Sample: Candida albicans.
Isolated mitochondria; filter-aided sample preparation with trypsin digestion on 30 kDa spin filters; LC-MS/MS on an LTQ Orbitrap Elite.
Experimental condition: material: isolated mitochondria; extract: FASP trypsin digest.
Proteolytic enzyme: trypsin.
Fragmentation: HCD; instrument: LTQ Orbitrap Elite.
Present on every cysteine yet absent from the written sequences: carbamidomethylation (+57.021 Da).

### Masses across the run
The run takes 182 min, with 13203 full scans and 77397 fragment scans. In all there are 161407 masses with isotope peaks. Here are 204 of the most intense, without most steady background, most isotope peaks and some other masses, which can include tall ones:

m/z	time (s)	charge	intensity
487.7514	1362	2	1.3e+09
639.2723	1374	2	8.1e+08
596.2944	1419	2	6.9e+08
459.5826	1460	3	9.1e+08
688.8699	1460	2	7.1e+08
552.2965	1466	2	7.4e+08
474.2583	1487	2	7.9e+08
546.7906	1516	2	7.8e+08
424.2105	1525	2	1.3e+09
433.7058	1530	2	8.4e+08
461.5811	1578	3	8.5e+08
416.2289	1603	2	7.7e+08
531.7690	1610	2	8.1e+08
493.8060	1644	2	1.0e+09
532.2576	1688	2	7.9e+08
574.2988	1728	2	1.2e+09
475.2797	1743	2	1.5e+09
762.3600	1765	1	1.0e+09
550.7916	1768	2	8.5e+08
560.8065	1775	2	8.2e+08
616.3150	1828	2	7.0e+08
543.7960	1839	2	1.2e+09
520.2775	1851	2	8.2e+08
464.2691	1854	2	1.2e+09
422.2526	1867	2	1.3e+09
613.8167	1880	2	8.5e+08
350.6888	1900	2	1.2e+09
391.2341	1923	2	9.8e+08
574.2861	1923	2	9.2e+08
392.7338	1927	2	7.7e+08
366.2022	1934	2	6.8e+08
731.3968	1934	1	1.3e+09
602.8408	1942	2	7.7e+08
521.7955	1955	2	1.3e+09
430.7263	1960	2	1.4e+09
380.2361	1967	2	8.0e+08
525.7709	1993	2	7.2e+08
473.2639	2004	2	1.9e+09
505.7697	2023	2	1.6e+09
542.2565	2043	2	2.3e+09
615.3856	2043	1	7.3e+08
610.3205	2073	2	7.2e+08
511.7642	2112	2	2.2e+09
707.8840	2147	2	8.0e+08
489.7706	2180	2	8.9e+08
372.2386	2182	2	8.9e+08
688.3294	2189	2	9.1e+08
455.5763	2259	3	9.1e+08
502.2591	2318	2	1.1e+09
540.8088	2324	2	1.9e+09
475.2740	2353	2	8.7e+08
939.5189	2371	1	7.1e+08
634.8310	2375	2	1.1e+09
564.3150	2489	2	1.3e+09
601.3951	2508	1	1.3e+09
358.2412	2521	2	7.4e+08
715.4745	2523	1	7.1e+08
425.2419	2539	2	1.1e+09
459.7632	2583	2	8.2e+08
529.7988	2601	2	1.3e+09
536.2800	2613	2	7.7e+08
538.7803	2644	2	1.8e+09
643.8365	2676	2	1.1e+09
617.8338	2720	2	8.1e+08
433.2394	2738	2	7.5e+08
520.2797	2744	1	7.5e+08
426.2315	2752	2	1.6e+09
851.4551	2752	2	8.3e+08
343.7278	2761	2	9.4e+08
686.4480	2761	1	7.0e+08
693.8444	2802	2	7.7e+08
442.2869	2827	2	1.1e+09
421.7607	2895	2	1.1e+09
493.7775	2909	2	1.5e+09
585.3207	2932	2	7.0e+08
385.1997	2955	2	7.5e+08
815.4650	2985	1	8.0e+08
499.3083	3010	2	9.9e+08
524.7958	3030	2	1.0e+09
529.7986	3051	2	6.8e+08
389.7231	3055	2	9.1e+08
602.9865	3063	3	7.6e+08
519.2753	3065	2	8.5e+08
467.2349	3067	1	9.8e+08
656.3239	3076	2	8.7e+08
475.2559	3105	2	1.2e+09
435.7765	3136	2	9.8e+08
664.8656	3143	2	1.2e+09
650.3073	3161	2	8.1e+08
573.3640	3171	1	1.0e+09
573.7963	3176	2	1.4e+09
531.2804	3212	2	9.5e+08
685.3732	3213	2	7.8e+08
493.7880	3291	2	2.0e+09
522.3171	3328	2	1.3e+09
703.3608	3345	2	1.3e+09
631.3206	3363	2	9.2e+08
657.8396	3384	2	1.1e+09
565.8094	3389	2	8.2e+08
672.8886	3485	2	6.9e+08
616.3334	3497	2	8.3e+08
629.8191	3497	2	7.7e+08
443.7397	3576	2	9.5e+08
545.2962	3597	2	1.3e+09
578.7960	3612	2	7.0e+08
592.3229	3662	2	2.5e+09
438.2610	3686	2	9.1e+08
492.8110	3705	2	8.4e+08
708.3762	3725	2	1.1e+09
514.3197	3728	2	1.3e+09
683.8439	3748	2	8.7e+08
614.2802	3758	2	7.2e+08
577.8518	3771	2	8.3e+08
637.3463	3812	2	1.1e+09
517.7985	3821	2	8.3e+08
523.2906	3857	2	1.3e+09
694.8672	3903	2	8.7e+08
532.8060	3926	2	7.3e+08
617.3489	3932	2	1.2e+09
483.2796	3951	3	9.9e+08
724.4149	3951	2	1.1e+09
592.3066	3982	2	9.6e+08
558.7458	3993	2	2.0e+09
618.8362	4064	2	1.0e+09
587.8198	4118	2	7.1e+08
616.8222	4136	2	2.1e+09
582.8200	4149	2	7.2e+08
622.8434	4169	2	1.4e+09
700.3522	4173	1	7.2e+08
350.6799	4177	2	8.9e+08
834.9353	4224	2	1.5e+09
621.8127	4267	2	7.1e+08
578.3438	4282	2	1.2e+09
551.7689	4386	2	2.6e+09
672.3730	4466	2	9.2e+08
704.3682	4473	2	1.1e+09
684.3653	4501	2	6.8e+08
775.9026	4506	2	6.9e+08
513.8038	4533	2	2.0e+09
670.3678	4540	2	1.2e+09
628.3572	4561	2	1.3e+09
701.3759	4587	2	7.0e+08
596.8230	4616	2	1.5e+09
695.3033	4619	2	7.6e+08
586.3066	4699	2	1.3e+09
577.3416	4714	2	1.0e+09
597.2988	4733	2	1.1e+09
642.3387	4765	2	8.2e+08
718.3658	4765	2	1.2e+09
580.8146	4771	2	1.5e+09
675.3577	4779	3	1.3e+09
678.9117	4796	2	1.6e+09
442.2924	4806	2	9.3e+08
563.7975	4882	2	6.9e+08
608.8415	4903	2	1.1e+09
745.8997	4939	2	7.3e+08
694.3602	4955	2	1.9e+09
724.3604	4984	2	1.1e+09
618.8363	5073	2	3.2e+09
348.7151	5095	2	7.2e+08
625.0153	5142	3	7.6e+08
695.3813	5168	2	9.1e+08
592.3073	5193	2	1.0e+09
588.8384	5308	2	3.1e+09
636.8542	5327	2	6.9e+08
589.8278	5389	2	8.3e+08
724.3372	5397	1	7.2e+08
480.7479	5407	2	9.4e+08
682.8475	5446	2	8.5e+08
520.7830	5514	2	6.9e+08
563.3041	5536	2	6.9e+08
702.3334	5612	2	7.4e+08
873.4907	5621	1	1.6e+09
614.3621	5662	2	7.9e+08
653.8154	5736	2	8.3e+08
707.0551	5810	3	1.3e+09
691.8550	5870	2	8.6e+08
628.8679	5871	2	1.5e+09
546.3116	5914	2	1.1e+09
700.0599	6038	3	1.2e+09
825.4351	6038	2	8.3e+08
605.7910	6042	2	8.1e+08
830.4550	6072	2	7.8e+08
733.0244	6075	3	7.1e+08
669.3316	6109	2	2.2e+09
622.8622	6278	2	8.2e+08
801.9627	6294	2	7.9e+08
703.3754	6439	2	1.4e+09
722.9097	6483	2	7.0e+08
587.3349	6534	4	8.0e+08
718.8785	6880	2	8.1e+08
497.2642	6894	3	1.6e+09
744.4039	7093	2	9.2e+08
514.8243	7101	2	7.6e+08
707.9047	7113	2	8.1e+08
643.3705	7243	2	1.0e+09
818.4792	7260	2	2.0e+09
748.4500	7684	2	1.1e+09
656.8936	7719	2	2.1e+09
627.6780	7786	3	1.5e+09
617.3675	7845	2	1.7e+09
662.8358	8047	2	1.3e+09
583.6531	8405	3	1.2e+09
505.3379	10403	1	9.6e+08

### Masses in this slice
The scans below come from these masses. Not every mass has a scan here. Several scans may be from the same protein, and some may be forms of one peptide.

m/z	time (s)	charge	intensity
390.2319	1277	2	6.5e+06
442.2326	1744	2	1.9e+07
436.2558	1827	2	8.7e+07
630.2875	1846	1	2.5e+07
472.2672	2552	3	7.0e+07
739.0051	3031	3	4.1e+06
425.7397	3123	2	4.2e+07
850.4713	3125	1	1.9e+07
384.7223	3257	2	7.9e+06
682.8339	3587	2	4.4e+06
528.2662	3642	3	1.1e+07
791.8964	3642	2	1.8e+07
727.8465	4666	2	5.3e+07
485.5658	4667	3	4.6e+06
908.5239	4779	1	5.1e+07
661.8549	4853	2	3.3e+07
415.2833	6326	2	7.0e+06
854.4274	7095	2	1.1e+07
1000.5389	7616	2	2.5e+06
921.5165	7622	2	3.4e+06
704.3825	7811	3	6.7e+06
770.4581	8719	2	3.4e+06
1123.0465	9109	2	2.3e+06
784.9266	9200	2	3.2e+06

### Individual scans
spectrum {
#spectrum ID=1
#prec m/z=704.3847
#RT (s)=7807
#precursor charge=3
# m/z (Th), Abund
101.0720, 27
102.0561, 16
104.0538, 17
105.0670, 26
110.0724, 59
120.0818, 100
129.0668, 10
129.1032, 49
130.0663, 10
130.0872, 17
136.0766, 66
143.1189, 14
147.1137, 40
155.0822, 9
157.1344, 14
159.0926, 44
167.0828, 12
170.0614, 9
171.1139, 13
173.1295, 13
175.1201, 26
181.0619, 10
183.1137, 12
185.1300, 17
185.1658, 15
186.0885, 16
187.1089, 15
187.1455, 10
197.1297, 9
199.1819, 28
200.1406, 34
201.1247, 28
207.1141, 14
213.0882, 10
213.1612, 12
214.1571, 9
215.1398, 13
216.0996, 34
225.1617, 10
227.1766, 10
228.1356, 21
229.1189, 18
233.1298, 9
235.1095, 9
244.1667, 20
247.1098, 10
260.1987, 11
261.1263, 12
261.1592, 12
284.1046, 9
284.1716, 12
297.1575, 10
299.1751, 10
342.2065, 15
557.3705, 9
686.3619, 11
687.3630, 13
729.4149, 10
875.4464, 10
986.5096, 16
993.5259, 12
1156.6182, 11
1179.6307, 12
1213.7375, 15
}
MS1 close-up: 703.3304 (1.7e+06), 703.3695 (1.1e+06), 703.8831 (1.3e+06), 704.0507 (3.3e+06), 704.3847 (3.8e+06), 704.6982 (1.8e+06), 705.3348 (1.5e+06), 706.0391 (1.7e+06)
Candidate sequences:
1. WNQIGQLLGIEQGQFIHK via the M+2 peak [80%]
2. none of these [20%]
Assignments:
- y(1), 147.1137
- y(2), 284.1716
- y(6), 729.4149
- y(8), 986.5096
- y(10), 1156.6182
- y(1)-H2O, 129.1032
- y(1)-NH3, 130.0872
- b(2)-NH3, 284.1046
- b(9)-NH3, 993.5259
- QIG internal, 299.1751
- Q immonium, 101.0720
- E immonium, 102.0561
- H immonium, 110.0724
- F immonium, 120.0818
- W immonium, 159.0926

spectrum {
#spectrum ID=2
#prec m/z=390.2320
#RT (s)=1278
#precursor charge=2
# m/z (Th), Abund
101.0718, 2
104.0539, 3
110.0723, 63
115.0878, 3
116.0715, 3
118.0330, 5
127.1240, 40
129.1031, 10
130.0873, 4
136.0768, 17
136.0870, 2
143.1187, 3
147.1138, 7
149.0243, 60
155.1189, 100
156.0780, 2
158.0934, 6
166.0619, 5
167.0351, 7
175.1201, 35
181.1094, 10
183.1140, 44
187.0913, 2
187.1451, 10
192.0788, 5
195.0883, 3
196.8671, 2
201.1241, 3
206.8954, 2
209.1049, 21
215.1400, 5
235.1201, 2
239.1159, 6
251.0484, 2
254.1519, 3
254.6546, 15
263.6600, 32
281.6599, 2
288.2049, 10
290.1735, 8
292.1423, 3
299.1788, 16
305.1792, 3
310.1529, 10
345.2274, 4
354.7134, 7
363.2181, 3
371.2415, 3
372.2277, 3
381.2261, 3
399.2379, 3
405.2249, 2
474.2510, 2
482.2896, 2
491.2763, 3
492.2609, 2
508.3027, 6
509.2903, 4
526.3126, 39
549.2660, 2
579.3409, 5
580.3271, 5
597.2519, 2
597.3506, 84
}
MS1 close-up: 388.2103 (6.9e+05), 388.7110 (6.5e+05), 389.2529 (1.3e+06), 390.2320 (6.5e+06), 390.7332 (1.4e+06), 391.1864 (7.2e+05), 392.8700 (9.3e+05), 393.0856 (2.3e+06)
Candidate sequences: no confident match

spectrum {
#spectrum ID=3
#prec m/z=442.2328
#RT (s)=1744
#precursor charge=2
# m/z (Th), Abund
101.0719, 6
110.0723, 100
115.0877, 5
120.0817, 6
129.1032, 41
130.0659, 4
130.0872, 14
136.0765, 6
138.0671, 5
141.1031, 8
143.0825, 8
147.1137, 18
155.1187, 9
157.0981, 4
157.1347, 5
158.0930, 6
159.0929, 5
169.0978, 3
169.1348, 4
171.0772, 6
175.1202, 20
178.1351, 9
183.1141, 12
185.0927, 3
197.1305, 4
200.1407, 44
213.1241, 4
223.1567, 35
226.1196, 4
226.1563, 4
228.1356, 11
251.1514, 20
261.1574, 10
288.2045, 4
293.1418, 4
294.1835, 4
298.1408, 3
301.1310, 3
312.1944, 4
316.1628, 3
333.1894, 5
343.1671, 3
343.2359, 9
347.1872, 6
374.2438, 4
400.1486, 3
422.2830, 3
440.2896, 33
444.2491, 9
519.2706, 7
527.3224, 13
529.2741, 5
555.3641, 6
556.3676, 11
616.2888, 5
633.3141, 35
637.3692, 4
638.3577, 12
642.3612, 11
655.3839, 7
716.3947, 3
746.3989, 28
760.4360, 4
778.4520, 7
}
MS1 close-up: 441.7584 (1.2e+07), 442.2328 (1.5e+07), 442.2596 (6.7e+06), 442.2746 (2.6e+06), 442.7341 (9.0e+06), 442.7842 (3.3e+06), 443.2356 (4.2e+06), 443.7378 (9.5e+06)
Candidate sequences:
1. HLNWSAR [99%]
Assignments:
- y(1), 175.1202
- y(3), 333.1894
- y(4), 519.2706
- y(5), 633.3141
- y(6), 746.3989
- b(2), 251.1514
- y(1)-NH3, 158.0930
- y(3)-NH3, 316.1628
- y(5)-NH3, 616.2888
- b(3)-H2O, 347.1872
- a(2), 223.1567
- H immonium, 110.0723
- W immonium, 159.0929

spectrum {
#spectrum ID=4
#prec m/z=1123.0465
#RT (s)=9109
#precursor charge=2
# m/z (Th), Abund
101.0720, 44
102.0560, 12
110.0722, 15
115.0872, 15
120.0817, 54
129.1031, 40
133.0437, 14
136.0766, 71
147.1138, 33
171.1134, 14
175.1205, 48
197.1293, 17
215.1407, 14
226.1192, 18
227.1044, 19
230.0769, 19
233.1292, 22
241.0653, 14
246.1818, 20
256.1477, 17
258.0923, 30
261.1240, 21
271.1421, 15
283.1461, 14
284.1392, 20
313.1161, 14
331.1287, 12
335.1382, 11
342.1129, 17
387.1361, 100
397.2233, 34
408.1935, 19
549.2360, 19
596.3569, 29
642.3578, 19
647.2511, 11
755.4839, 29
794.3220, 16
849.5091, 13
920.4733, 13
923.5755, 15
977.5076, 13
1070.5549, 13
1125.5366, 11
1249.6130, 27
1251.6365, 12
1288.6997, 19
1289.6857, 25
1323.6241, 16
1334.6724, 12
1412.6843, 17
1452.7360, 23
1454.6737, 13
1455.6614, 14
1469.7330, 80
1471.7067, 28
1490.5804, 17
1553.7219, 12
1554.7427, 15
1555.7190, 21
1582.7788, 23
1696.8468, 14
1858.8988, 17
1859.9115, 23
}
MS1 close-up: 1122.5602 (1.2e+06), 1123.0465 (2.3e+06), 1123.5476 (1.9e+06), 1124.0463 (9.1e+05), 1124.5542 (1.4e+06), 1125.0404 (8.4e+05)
Candidate sequences:
1. CPEPYFYYDSPAPWLIVK [99%]
Assignments:
- y(1), 147.1138
- y(2), 246.1818
- y(6), 755.4839
- y(8), 923.5755
- y(11), 1288.6997
- b(2), 258.0923
- b(3), 387.1361
- b(5), 647.2511
- b(6), 794.3220
- y(1)-H2O, 129.1031
- a(1), 133.0437
- PWL internal, 397.2233
- PYF internal, 408.1935
- E immonium, 102.0560
- F immonium, 120.0817
- Y immonium, 136.0766

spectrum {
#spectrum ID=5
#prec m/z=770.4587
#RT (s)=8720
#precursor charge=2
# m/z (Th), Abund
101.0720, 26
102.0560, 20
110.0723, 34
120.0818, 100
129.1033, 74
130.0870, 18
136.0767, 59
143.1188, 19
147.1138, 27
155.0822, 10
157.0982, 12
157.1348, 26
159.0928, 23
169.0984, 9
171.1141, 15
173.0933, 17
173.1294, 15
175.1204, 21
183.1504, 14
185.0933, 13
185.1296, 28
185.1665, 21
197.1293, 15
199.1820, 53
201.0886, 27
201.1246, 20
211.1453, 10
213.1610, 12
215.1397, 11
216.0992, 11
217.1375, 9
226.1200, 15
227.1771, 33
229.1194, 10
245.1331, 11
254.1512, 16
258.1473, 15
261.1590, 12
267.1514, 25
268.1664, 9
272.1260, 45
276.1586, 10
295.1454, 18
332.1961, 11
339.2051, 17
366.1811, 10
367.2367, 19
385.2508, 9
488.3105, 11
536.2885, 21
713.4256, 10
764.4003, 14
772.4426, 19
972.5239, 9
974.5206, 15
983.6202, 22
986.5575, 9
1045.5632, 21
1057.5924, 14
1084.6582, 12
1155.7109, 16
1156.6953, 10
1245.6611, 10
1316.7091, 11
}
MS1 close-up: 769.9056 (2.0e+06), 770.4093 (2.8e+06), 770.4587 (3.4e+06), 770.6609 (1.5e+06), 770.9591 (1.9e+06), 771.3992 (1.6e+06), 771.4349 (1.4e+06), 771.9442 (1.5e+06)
Candidate sequences:
1. EAAIATPSLLDVLVK [85%]
2. none of these [15%]
Assignments:
- y(1), 147.1138
- y(9), 983.6202
- y(11), 1155.7109
- b(2), 201.0886
- b(3), 272.1260
- y(1)-H2O, 129.1033
- y(1)-NH3, 130.0870
- a(1), 102.0560
- a(2), 173.0933

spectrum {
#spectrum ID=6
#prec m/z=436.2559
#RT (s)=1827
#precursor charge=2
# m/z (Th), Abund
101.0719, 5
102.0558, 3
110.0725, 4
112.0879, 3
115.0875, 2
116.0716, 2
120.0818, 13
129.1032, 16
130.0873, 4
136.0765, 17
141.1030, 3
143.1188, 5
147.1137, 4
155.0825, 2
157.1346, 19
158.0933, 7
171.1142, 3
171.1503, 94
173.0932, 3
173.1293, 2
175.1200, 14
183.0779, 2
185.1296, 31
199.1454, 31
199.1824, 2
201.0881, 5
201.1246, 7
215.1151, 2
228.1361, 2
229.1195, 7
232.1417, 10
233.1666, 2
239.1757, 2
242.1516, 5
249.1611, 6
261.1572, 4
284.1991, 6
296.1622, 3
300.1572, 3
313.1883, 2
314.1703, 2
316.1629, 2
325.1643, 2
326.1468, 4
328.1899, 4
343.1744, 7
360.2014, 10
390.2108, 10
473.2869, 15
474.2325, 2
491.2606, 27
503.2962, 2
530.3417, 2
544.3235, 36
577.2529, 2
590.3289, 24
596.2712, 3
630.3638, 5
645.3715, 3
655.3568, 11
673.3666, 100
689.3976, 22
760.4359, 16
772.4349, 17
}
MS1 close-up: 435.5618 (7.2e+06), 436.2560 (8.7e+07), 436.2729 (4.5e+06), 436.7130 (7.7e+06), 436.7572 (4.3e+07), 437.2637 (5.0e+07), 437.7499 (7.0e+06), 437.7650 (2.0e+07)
Candidate sequences:
1. VVEALQGR [99%]
Assignments:
- y(1), 175.1200
- y(2), 232.1417
- y(3), 360.2014
- y(4), 473.2869
- y(5), 544.3235
- y(6), 673.3666
- y(7), 772.4349
- b(2), 199.1454
- b(3), 328.1899
- y(1)-NH3, 158.0933
- y(2)-NH3, 215.1151
- y(3)-NH3, 343.1744
- y(6)-H2O, 655.3568
- a(2), 171.1503
- AL-CO internal, 157.1346
- EA-CO internal, 173.0932
- EA-H2O internal, 183.0779
- AL internal, 185.1296
- EA internal, 201.0881
- VE-CO internal, 201.1246
- VE internal, 229.1195
- LQ internal, 242.1516
- EAL-H2O internal, 296.1622
- VEA internal, 300.1572
- ALQ internal, 313.1883
- EAL internal, 314.1703
- Q immonium, 101.0719
- E immonium, 102.0558
- R-NH3 immonium, 112.0879

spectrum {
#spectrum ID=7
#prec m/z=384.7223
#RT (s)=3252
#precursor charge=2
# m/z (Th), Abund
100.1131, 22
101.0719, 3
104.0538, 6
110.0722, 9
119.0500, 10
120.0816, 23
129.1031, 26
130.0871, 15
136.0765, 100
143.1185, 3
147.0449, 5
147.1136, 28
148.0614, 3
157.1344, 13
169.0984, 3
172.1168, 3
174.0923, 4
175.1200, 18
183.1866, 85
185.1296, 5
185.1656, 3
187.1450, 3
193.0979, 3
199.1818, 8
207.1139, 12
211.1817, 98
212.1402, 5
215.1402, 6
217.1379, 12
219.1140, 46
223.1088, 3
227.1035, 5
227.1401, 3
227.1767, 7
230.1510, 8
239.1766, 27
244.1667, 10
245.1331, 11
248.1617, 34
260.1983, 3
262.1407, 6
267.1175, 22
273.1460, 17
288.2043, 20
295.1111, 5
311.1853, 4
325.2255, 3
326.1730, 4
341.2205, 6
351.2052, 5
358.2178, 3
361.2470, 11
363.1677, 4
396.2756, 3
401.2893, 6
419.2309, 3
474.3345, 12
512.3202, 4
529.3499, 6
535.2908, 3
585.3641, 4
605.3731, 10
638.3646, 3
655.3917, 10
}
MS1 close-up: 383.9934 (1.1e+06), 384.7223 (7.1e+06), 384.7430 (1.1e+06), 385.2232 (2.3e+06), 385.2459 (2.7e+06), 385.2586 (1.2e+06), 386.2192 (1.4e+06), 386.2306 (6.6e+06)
Candidate sequences: unidentified

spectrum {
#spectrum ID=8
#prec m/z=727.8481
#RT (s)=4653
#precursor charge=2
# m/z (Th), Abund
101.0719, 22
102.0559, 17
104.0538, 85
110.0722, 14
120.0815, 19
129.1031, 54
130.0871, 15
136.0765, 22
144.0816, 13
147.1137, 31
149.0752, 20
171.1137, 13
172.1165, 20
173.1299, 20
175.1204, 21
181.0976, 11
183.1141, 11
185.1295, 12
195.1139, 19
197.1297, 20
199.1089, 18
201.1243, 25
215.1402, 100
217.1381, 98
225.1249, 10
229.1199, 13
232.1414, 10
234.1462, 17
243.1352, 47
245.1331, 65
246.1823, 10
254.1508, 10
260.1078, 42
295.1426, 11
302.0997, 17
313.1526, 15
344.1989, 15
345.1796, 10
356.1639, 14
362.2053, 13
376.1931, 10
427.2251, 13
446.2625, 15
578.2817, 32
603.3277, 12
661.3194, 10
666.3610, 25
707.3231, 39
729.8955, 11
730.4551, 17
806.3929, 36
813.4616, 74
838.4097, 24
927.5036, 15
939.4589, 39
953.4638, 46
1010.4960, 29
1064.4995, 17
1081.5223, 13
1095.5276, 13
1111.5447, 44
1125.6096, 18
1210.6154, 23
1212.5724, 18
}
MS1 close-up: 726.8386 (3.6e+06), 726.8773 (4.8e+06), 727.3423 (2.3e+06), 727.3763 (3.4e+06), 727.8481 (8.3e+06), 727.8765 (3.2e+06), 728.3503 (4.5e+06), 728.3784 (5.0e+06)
Candidate sequences:
1. EIMQFVESEQSK [99%]
Assignments:
- y(1), 147.1137
- y(2), 234.1462
- y(3), 362.2053
- y(5), 578.2817
- y(6), 707.3231
- y(7), 806.3929
- y(8), 953.4638
- y(9), 1081.5223
- y(10), 1212.5724
- b(2), 243.1352
- y(1)-H2O, 129.1031
- y(1)-NH3, 130.0871
- y(3)-H2O, 344.1989
- y(3)-NH3, 345.1796
- y(9)-NH3, 1064.4995
- b(2)-H2O, 225.1249
- b(3)-H2O, 356.1639
- a(1), 102.0559
- a(2), 215.1402
- Q immonium, 101.0719
- M immonium, 104.0538
- F immonium, 120.0815

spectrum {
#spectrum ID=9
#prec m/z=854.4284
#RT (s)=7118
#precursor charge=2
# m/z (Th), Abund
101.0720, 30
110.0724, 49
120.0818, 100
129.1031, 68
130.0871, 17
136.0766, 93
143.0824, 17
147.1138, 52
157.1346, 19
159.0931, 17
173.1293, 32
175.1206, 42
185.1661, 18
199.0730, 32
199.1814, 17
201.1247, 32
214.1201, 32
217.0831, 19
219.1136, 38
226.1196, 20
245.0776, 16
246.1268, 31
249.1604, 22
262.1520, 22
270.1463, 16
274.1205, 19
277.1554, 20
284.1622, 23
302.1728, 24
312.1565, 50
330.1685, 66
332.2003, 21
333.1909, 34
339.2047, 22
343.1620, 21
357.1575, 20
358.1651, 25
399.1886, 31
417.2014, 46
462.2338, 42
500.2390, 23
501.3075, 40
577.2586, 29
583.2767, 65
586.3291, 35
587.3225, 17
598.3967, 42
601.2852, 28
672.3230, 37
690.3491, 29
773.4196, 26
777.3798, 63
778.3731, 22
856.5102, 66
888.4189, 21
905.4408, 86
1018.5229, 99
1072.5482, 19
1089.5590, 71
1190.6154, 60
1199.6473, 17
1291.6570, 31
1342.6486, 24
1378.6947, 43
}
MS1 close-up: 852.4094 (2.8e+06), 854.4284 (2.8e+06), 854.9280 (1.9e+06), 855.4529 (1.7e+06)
Candidate sequences:
1. (ac)-SSLSTTAIQSLDEASR [99%]
Assignments:
- y(1), 175.1206
- y(2), 262.1520
- y(3), 333.1909
- y(4), 462.2338
- y(5), 577.2586
- y(6), 690.3491
- y(7), 777.3798
- y(8), 905.4408
- y(10), 1089.5590
- y(11), 1190.6154
- y(12), 1291.6570
- y(13), 1378.6947
- b(2), 217.0831
- b(3), 330.1685
- b(4), 417.2014
- b(10), 1018.5229
- y(8)-NH3, 888.4189
- y(10)-NH3, 1072.5482
- b(2)-H2O, 199.0730
- b(3)-H2O, 312.1565
- b(4)-H2O, 399.1886
- b(5)-H2O, 500.2390
- b(6)-H2O, 601.2852
- b(7)-H2O, 672.3230
- a(3), 302.1728
- SL-CO internal, 173.1293
- SL internal, 201.1247
- DE internal, 245.0776
- LDE internal, 358.1651
- Q immonium, 101.0720

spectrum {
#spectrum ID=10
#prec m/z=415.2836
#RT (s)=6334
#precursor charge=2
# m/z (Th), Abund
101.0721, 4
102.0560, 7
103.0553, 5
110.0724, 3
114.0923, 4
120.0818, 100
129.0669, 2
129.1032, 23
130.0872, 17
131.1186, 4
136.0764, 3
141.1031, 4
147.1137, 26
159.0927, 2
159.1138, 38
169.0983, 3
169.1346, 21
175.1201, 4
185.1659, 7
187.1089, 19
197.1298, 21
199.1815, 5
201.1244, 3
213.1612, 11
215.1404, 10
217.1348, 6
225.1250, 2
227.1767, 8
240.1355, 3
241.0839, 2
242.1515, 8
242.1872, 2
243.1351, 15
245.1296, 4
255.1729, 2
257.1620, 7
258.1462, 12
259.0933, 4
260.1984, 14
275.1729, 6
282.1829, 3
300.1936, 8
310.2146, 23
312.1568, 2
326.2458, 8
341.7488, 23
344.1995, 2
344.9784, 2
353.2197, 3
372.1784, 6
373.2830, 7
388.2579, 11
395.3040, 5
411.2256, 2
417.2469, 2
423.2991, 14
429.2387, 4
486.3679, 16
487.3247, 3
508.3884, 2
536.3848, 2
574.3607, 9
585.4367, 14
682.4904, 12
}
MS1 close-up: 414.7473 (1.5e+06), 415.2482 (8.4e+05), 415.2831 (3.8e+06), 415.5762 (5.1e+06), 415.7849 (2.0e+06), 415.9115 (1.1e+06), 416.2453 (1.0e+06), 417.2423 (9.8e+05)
Candidate sequences:
1. FPVLLLK [99%]
Assignments:
- y(1), 147.1137
- y(2), 260.1984
- y(3), 373.2830
- y(4), 486.3679
- y(5), 585.4367
- y(6), 682.4904
- y(6)²⁺, 341.7488
- b(2), 245.1296
- b(3), 344.1995
- y(1)-H2O, 129.1032
- y(1)-NH3, 130.0872
- y(2)-H2O, 242.1872
- a(2), 217.1348
- PVL internal, 310.2146
- VLL internal, 326.2458
- PVLL internal, 423.2991
- PVLLL internal, 536.3848
- F immonium, 120.0818
Likely co-fragmented peptide: SVLEEISVLQK [z=3] - b(2) 187.1089, y(2) 275.1729, b(3) 300.1936, y(3) 388.2579, b(4) 429.2387, y(4) 487.3247, y(5) 574.3607

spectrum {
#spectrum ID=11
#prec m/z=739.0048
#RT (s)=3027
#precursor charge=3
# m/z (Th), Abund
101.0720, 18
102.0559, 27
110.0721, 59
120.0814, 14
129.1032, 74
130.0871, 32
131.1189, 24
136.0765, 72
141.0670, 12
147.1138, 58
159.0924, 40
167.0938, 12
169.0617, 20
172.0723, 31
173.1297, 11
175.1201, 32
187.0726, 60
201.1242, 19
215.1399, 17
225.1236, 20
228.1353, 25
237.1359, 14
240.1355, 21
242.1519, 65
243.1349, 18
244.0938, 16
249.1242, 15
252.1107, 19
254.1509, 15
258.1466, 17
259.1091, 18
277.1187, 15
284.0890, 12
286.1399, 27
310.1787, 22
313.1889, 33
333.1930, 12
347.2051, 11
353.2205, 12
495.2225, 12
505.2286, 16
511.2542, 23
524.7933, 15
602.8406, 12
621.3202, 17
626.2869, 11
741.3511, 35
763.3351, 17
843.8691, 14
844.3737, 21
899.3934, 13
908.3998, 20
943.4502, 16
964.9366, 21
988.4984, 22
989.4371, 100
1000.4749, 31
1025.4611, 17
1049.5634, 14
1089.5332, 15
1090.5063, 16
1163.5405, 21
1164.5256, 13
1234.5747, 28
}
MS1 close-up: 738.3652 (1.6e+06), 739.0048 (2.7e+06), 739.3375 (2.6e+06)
Candidate sequences:
1. EGVLELCHNHGVENDSNYK via the M+1 peak [99%]
Assignments:
- y(1), 147.1138
- y(2), 310.1787
- y(4), 511.2542
- y(5), 626.2869
- y(9), 1025.4611
- y(14)²⁺, 843.8691
- y(15)²⁺, 908.3998
- y(16)²⁺, 964.9366
- b(2), 187.0726
- b(3), 286.1399
- y(1)-H2O, 129.1032
- y(1)-NH3, 130.0871
- y(15)-H2O²⁺, 899.3934
- b(2)-H2O, 169.0617
- a(1), 102.0559
- a(3), 258.1466
- H immonium, 110.0721
- Y immonium, 136.0765
- y(14)²⁺ 13C, 844.3737

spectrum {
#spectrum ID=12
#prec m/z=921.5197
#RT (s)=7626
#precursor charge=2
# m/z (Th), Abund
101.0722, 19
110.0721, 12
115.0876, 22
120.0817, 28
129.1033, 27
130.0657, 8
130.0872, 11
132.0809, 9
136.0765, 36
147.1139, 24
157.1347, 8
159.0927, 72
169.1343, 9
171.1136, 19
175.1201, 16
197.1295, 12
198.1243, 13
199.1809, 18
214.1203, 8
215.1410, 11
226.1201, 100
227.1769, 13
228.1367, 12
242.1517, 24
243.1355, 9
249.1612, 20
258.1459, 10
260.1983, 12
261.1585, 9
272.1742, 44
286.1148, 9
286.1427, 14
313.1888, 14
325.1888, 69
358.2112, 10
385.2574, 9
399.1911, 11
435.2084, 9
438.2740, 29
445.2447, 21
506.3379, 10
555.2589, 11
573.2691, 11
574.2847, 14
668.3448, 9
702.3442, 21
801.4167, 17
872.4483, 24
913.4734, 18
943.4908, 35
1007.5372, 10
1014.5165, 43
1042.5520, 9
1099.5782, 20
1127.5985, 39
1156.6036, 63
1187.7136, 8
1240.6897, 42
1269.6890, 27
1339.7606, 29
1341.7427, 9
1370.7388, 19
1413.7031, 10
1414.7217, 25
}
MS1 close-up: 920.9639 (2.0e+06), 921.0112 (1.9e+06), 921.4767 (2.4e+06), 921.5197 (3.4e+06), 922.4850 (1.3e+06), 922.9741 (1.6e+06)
Candidate sequences:
1. LYPQVIITNNNWIPR via the M+1 peak [90%]
Assignments:
- y(1), 175.1201
- y(2), 272.1742
- y(3), 385.2574
- y(7), 913.4734
- y(8), 1014.5165
- y(9), 1127.5985
- y(10), 1240.6897
- y(11), 1339.7606
- a(2), 249.1612
- PQV internal, 325.1888
- PQVI internal, 438.2740
- Q immonium, 101.0722
- Y immonium, 136.0765
- W immonium, 159.0927

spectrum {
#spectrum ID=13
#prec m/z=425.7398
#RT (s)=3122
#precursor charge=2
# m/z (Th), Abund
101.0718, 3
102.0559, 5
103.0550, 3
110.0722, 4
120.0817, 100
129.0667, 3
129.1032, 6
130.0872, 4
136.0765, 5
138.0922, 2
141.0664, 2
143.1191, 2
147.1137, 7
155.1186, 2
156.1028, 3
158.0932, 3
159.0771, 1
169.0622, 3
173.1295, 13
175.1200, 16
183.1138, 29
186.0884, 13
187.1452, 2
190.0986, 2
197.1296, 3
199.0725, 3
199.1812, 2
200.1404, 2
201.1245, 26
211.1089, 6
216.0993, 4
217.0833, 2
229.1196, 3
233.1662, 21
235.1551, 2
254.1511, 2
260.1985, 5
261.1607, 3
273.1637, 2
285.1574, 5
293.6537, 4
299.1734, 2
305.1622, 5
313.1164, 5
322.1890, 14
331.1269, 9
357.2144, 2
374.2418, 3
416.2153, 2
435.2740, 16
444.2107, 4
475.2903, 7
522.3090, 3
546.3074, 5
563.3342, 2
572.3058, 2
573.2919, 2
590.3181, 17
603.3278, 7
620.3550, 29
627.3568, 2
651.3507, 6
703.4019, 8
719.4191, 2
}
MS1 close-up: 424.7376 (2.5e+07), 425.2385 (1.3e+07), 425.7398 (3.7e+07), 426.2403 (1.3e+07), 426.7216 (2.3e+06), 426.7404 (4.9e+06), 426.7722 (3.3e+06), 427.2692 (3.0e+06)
Candidate sequences:
1. FLDTNIK [95%]
Assignments:
- y(1), 147.1137
- y(2), 260.1985
- y(3), 374.2418
- y(4), 475.2903
- y(5), 590.3181
- y(6), 703.4019
- b(2), 261.1607
- y(1)-H2O, 129.1032
- y(1)-NH3, 130.0872
- y(3)-NH3, 357.2144
- y(5)-H2O, 572.3058
- y(5)-NH3, 573.2919
- a(2), 233.1662
- DTN-H2O internal, 313.1164
- DTN internal, 331.1269
- LDTN internal, 444.2107
- F immonium, 120.0817

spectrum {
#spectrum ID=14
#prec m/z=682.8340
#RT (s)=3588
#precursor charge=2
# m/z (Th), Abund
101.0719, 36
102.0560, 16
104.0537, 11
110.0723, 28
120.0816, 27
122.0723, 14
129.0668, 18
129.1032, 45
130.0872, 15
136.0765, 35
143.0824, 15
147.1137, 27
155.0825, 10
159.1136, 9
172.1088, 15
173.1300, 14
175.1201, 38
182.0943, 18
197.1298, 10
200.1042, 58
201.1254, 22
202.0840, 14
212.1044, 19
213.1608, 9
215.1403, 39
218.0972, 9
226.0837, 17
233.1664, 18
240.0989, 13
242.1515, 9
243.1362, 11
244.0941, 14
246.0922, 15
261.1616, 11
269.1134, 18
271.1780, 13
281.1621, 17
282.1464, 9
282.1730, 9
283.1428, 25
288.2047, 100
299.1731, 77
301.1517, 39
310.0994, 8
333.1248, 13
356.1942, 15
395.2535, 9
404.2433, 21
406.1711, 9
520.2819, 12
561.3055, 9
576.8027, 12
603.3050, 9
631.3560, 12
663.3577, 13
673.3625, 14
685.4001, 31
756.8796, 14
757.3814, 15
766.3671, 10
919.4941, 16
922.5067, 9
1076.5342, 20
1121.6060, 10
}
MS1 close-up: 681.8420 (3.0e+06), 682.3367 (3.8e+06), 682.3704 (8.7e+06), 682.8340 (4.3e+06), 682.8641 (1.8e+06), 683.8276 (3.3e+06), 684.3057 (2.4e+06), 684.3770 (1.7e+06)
Candidate sequences:
1. LSPNWYAGYHR via the M+1 peak [35%]
2. none of these [65%]
Assignments:
- y(1), 175.1201
- y(5), 603.3050
- y(6), 766.3671
- b(2), 201.1254
- a(2), 173.1300
- H immonium, 110.0723
- Y immonium, 136.0765

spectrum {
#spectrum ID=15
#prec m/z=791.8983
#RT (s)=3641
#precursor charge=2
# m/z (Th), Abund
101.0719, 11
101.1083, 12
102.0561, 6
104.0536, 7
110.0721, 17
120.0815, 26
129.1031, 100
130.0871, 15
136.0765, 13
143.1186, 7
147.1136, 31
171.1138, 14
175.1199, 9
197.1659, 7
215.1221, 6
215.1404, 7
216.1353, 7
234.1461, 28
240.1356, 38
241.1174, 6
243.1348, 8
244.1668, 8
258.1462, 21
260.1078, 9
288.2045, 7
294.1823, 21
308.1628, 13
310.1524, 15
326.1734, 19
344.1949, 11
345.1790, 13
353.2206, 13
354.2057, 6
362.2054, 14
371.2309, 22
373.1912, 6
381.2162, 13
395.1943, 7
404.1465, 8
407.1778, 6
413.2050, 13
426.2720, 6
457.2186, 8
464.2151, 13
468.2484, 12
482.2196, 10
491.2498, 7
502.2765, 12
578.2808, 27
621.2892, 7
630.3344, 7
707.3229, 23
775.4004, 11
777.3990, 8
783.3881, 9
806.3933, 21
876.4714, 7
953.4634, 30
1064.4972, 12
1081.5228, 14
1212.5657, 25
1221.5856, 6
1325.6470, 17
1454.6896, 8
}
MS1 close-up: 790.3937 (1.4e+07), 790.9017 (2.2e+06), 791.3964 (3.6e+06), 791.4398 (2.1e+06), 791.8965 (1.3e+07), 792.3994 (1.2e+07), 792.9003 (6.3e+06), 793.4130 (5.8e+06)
Relative to scan 8, this peptide measures about 128.10 Da heavier. The peaks in common include that scan's y(2), y(3), y(5), y(6), y(7), y(8), y(9) and y(10). Shifted by that mass: that scan's b(2) to 371.2309 (b(3) here).
Candidate sequences:
1. KEIMQFVESEQSK [99%]
Assignments:
- y(1), 147.1136
- y(2), 234.1461
- y(3), 362.2054
- y(4), 491.2498
- y(5), 578.2808
- y(6), 707.3229
- y(7), 806.3933
- y(8), 953.4634
- y(9), 1081.5228
- y(10), 1212.5657
- y(11), 1325.6470
- y(12), 1454.6896
- b(2), 258.1462
- b(3), 371.2309
- b(4), 502.2765
- b(5), 630.3344
- b(6), 777.3990
- b(7), 876.4714
- b(10), 1221.5856
- y(1)-H2O, 129.1031
- y(1)-NH3, 130.0871
- y(2)-H2O, 216.1353
- y(3)-H2O, 344.1949
- y(3)-NH3, 345.1790
- y(9)-NH3, 1064.4972
- b(2)-H2O, 240.1356
- b(2)-NH3, 241.1174
- b(3)-H2O, 353.2206
- b(3)-NH3, 354.2057
- a(1), 101.1083
- prec-NH3²⁺, 783.3881
- EI-CO internal, 215.1404
- EI internal, 243.1348
- MQ internal, 260.1078
- IMQ internal, 373.1912
- MQF internal, 407.1778
- Q immonium, 101.0719
- E immonium, 102.0561
- M immonium, 104.0536
- F immonium, 120.0815

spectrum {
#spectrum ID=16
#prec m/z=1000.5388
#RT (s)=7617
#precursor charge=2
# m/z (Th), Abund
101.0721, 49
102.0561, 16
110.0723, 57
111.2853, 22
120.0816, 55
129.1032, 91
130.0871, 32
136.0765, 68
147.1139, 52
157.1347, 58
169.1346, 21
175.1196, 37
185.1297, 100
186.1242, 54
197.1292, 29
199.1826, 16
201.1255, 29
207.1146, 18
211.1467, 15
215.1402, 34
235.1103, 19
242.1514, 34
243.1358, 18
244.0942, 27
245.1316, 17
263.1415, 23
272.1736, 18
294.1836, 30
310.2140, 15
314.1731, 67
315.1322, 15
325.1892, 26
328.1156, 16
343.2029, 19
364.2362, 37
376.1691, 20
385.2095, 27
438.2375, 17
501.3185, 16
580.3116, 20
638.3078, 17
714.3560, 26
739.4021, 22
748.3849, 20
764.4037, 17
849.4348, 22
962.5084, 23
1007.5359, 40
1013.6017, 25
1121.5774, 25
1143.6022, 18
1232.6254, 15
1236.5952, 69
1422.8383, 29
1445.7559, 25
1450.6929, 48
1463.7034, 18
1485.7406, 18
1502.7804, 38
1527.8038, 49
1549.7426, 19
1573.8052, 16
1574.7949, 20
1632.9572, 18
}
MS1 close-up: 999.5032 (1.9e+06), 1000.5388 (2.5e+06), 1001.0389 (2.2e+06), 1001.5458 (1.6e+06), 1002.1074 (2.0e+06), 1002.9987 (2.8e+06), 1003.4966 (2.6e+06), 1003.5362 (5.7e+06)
Candidate sequences:
1. ALEIAGPVQNPNNFLQFK [99%]
Assignments:
- y(1), 147.1139
- y(2), 294.1836
- y(8), 1007.5359
- y(9), 1121.5774
- y(12), 1445.7559
- y(13), 1502.7804
- y(14), 1573.8052
- b(2), 185.1297
- b(3), 314.1731
- y(1)-H2O, 129.1032
- y(1)-NH3, 130.0871
- y(10)-NH3, 1232.6254
- y(13)-NH3, 1485.7406
- a(2), 157.1347
- IAG internal, 242.1514
- PVQ internal, 325.1892
- PNNFLQ internal, 714.3560
- Q immonium, 101.0721
- E immonium, 102.0561
- F immonium, 120.0816

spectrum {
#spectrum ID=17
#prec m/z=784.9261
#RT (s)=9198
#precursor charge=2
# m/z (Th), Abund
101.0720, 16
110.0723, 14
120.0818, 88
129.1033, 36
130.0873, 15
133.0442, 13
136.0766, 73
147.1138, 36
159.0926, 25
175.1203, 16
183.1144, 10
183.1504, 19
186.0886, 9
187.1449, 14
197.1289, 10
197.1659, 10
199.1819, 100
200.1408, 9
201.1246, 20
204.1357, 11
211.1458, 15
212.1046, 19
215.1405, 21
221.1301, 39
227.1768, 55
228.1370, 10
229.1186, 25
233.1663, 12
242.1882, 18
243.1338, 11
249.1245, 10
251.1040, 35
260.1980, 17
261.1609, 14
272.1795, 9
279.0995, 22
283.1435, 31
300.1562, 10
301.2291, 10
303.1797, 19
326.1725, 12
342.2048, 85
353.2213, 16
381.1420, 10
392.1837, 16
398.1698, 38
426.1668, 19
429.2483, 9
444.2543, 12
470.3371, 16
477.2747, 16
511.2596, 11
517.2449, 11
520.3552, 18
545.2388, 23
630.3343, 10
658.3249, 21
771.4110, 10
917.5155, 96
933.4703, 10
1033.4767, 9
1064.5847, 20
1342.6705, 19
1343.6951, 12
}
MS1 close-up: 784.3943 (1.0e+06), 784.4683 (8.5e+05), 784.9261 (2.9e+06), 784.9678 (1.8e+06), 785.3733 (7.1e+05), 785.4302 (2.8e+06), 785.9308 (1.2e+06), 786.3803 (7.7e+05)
Candidate sequences:
1. LLDYFPNADFLLK [99%]
Assignments:
- y(1), 147.1138
- y(2), 260.1980
- y(4), 520.3552
- y(8), 917.5155
- y(9), 1064.5847
- y(11), 1342.6705
- b(2), 227.1768
- b(3), 342.2048
- y(1)-H2O, 129.1033
- y(1)-NH3, 130.0873
- y(2)-H2O, 242.1882
- a(2), 199.1819
- NA internal, 186.0886
- LD-CO internal, 201.1246
- PN internal, 212.1046
- LD internal, 229.1186
- FL-CO internal, 233.1663
- DY-CO internal, 251.1040
- FL internal, 261.1609
- DY internal, 279.0995
- PNA internal, 283.1435
- LDY internal, 392.1837
- PNAD internal, 398.1698
- DYF internal, 426.1668
- PNADF internal, 545.2388
- PNADFL internal, 658.3249
- F immonium, 120.0818
- Y immonium, 136.0766

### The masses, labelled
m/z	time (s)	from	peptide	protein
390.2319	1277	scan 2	not assigned	-
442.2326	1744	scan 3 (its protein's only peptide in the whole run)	HLNWSAR	GLO1 (rests on one peptide)
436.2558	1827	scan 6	VVEALQGR	TIM8
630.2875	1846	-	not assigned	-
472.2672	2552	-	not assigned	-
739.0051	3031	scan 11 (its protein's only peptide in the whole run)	EGVLELCHNHGVENDSNYK via the M+1 peak	GLO1 (rests on one peptide)
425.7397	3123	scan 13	FLDTNIK	TIM8
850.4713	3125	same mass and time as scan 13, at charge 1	FLDTNIK	TIM8
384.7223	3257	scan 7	not assigned	-
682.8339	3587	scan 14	LSPNWYAGYHR via the M+1 peak (only a guess)	AP-2 complex subunit alpha (A0A1D8PE70), if the peptide is right
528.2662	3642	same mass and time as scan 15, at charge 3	KEIMQFVESEQSK	TIM8
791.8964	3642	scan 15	KEIMQFVESEQSK	TIM8
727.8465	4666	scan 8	EIMQFVESEQSK	TIM8
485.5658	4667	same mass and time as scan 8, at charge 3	EIMQFVESEQSK	TIM8
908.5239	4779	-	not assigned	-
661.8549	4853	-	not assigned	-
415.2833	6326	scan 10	FPVLLLK	AP-2 complex subunit alpha (A0A1D8PE70)
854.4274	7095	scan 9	(ac)-SSLSTTAIQSLDEASR	TIM8
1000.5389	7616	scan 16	ALEIAGPVQNPNNFLQFK	PRP8
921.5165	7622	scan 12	LYPQVIITNNNWIPR via the M+1 peak	AP-2 complex subunit alpha (A0A1D8PE70)
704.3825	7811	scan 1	WNQIGQLLGIEQGQFIHK via the M+2 peak (uncertain)	AP-2 complex subunit alpha (A0A1D8PE70), if the peptide is right
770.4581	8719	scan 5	EAAIATPSLLDVLVK	PRP8
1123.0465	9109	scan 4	CPEPYFYYDSPAPWLIVK	AP-2 complex subunit alpha (A0A1D8PE70)
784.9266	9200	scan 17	LLDYFPNADFLLK	AP-2 complex subunit alpha (A0A1D8PE70)

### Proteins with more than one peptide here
- Scans 3 and 11: 2 peptides of Lactoylglutathione lyase (GLO1, Q5ABB2). These scans cover residues 72-97 of its 342 residues.
- Scans 4, 10, 12 and 17: 4 peptides of AP-2 complex subunit alpha (CAALFM_C107590CA, A0A1D8PE70). These scans cover residues 216-230, 281-298, 463-475 and 908-914 of its 1041 residues. Scans 1 and 14 may belong here too.
- Scans 5 and 16: 2 peptides of U4/U6-U5 snRNP complex subunit (PRP8, Q5A322). These scans cover residues 1137-1154 and 1354-1368 of its 2416 residues.
- Scans 6, 8, 9, 13 and 15: 5 peptides of Mitochondrial import inner membrane translocase subunit TIM8 (TIM8, Q59MI8). These scans cover residues 2-30 and 74-88 of its 88 residues.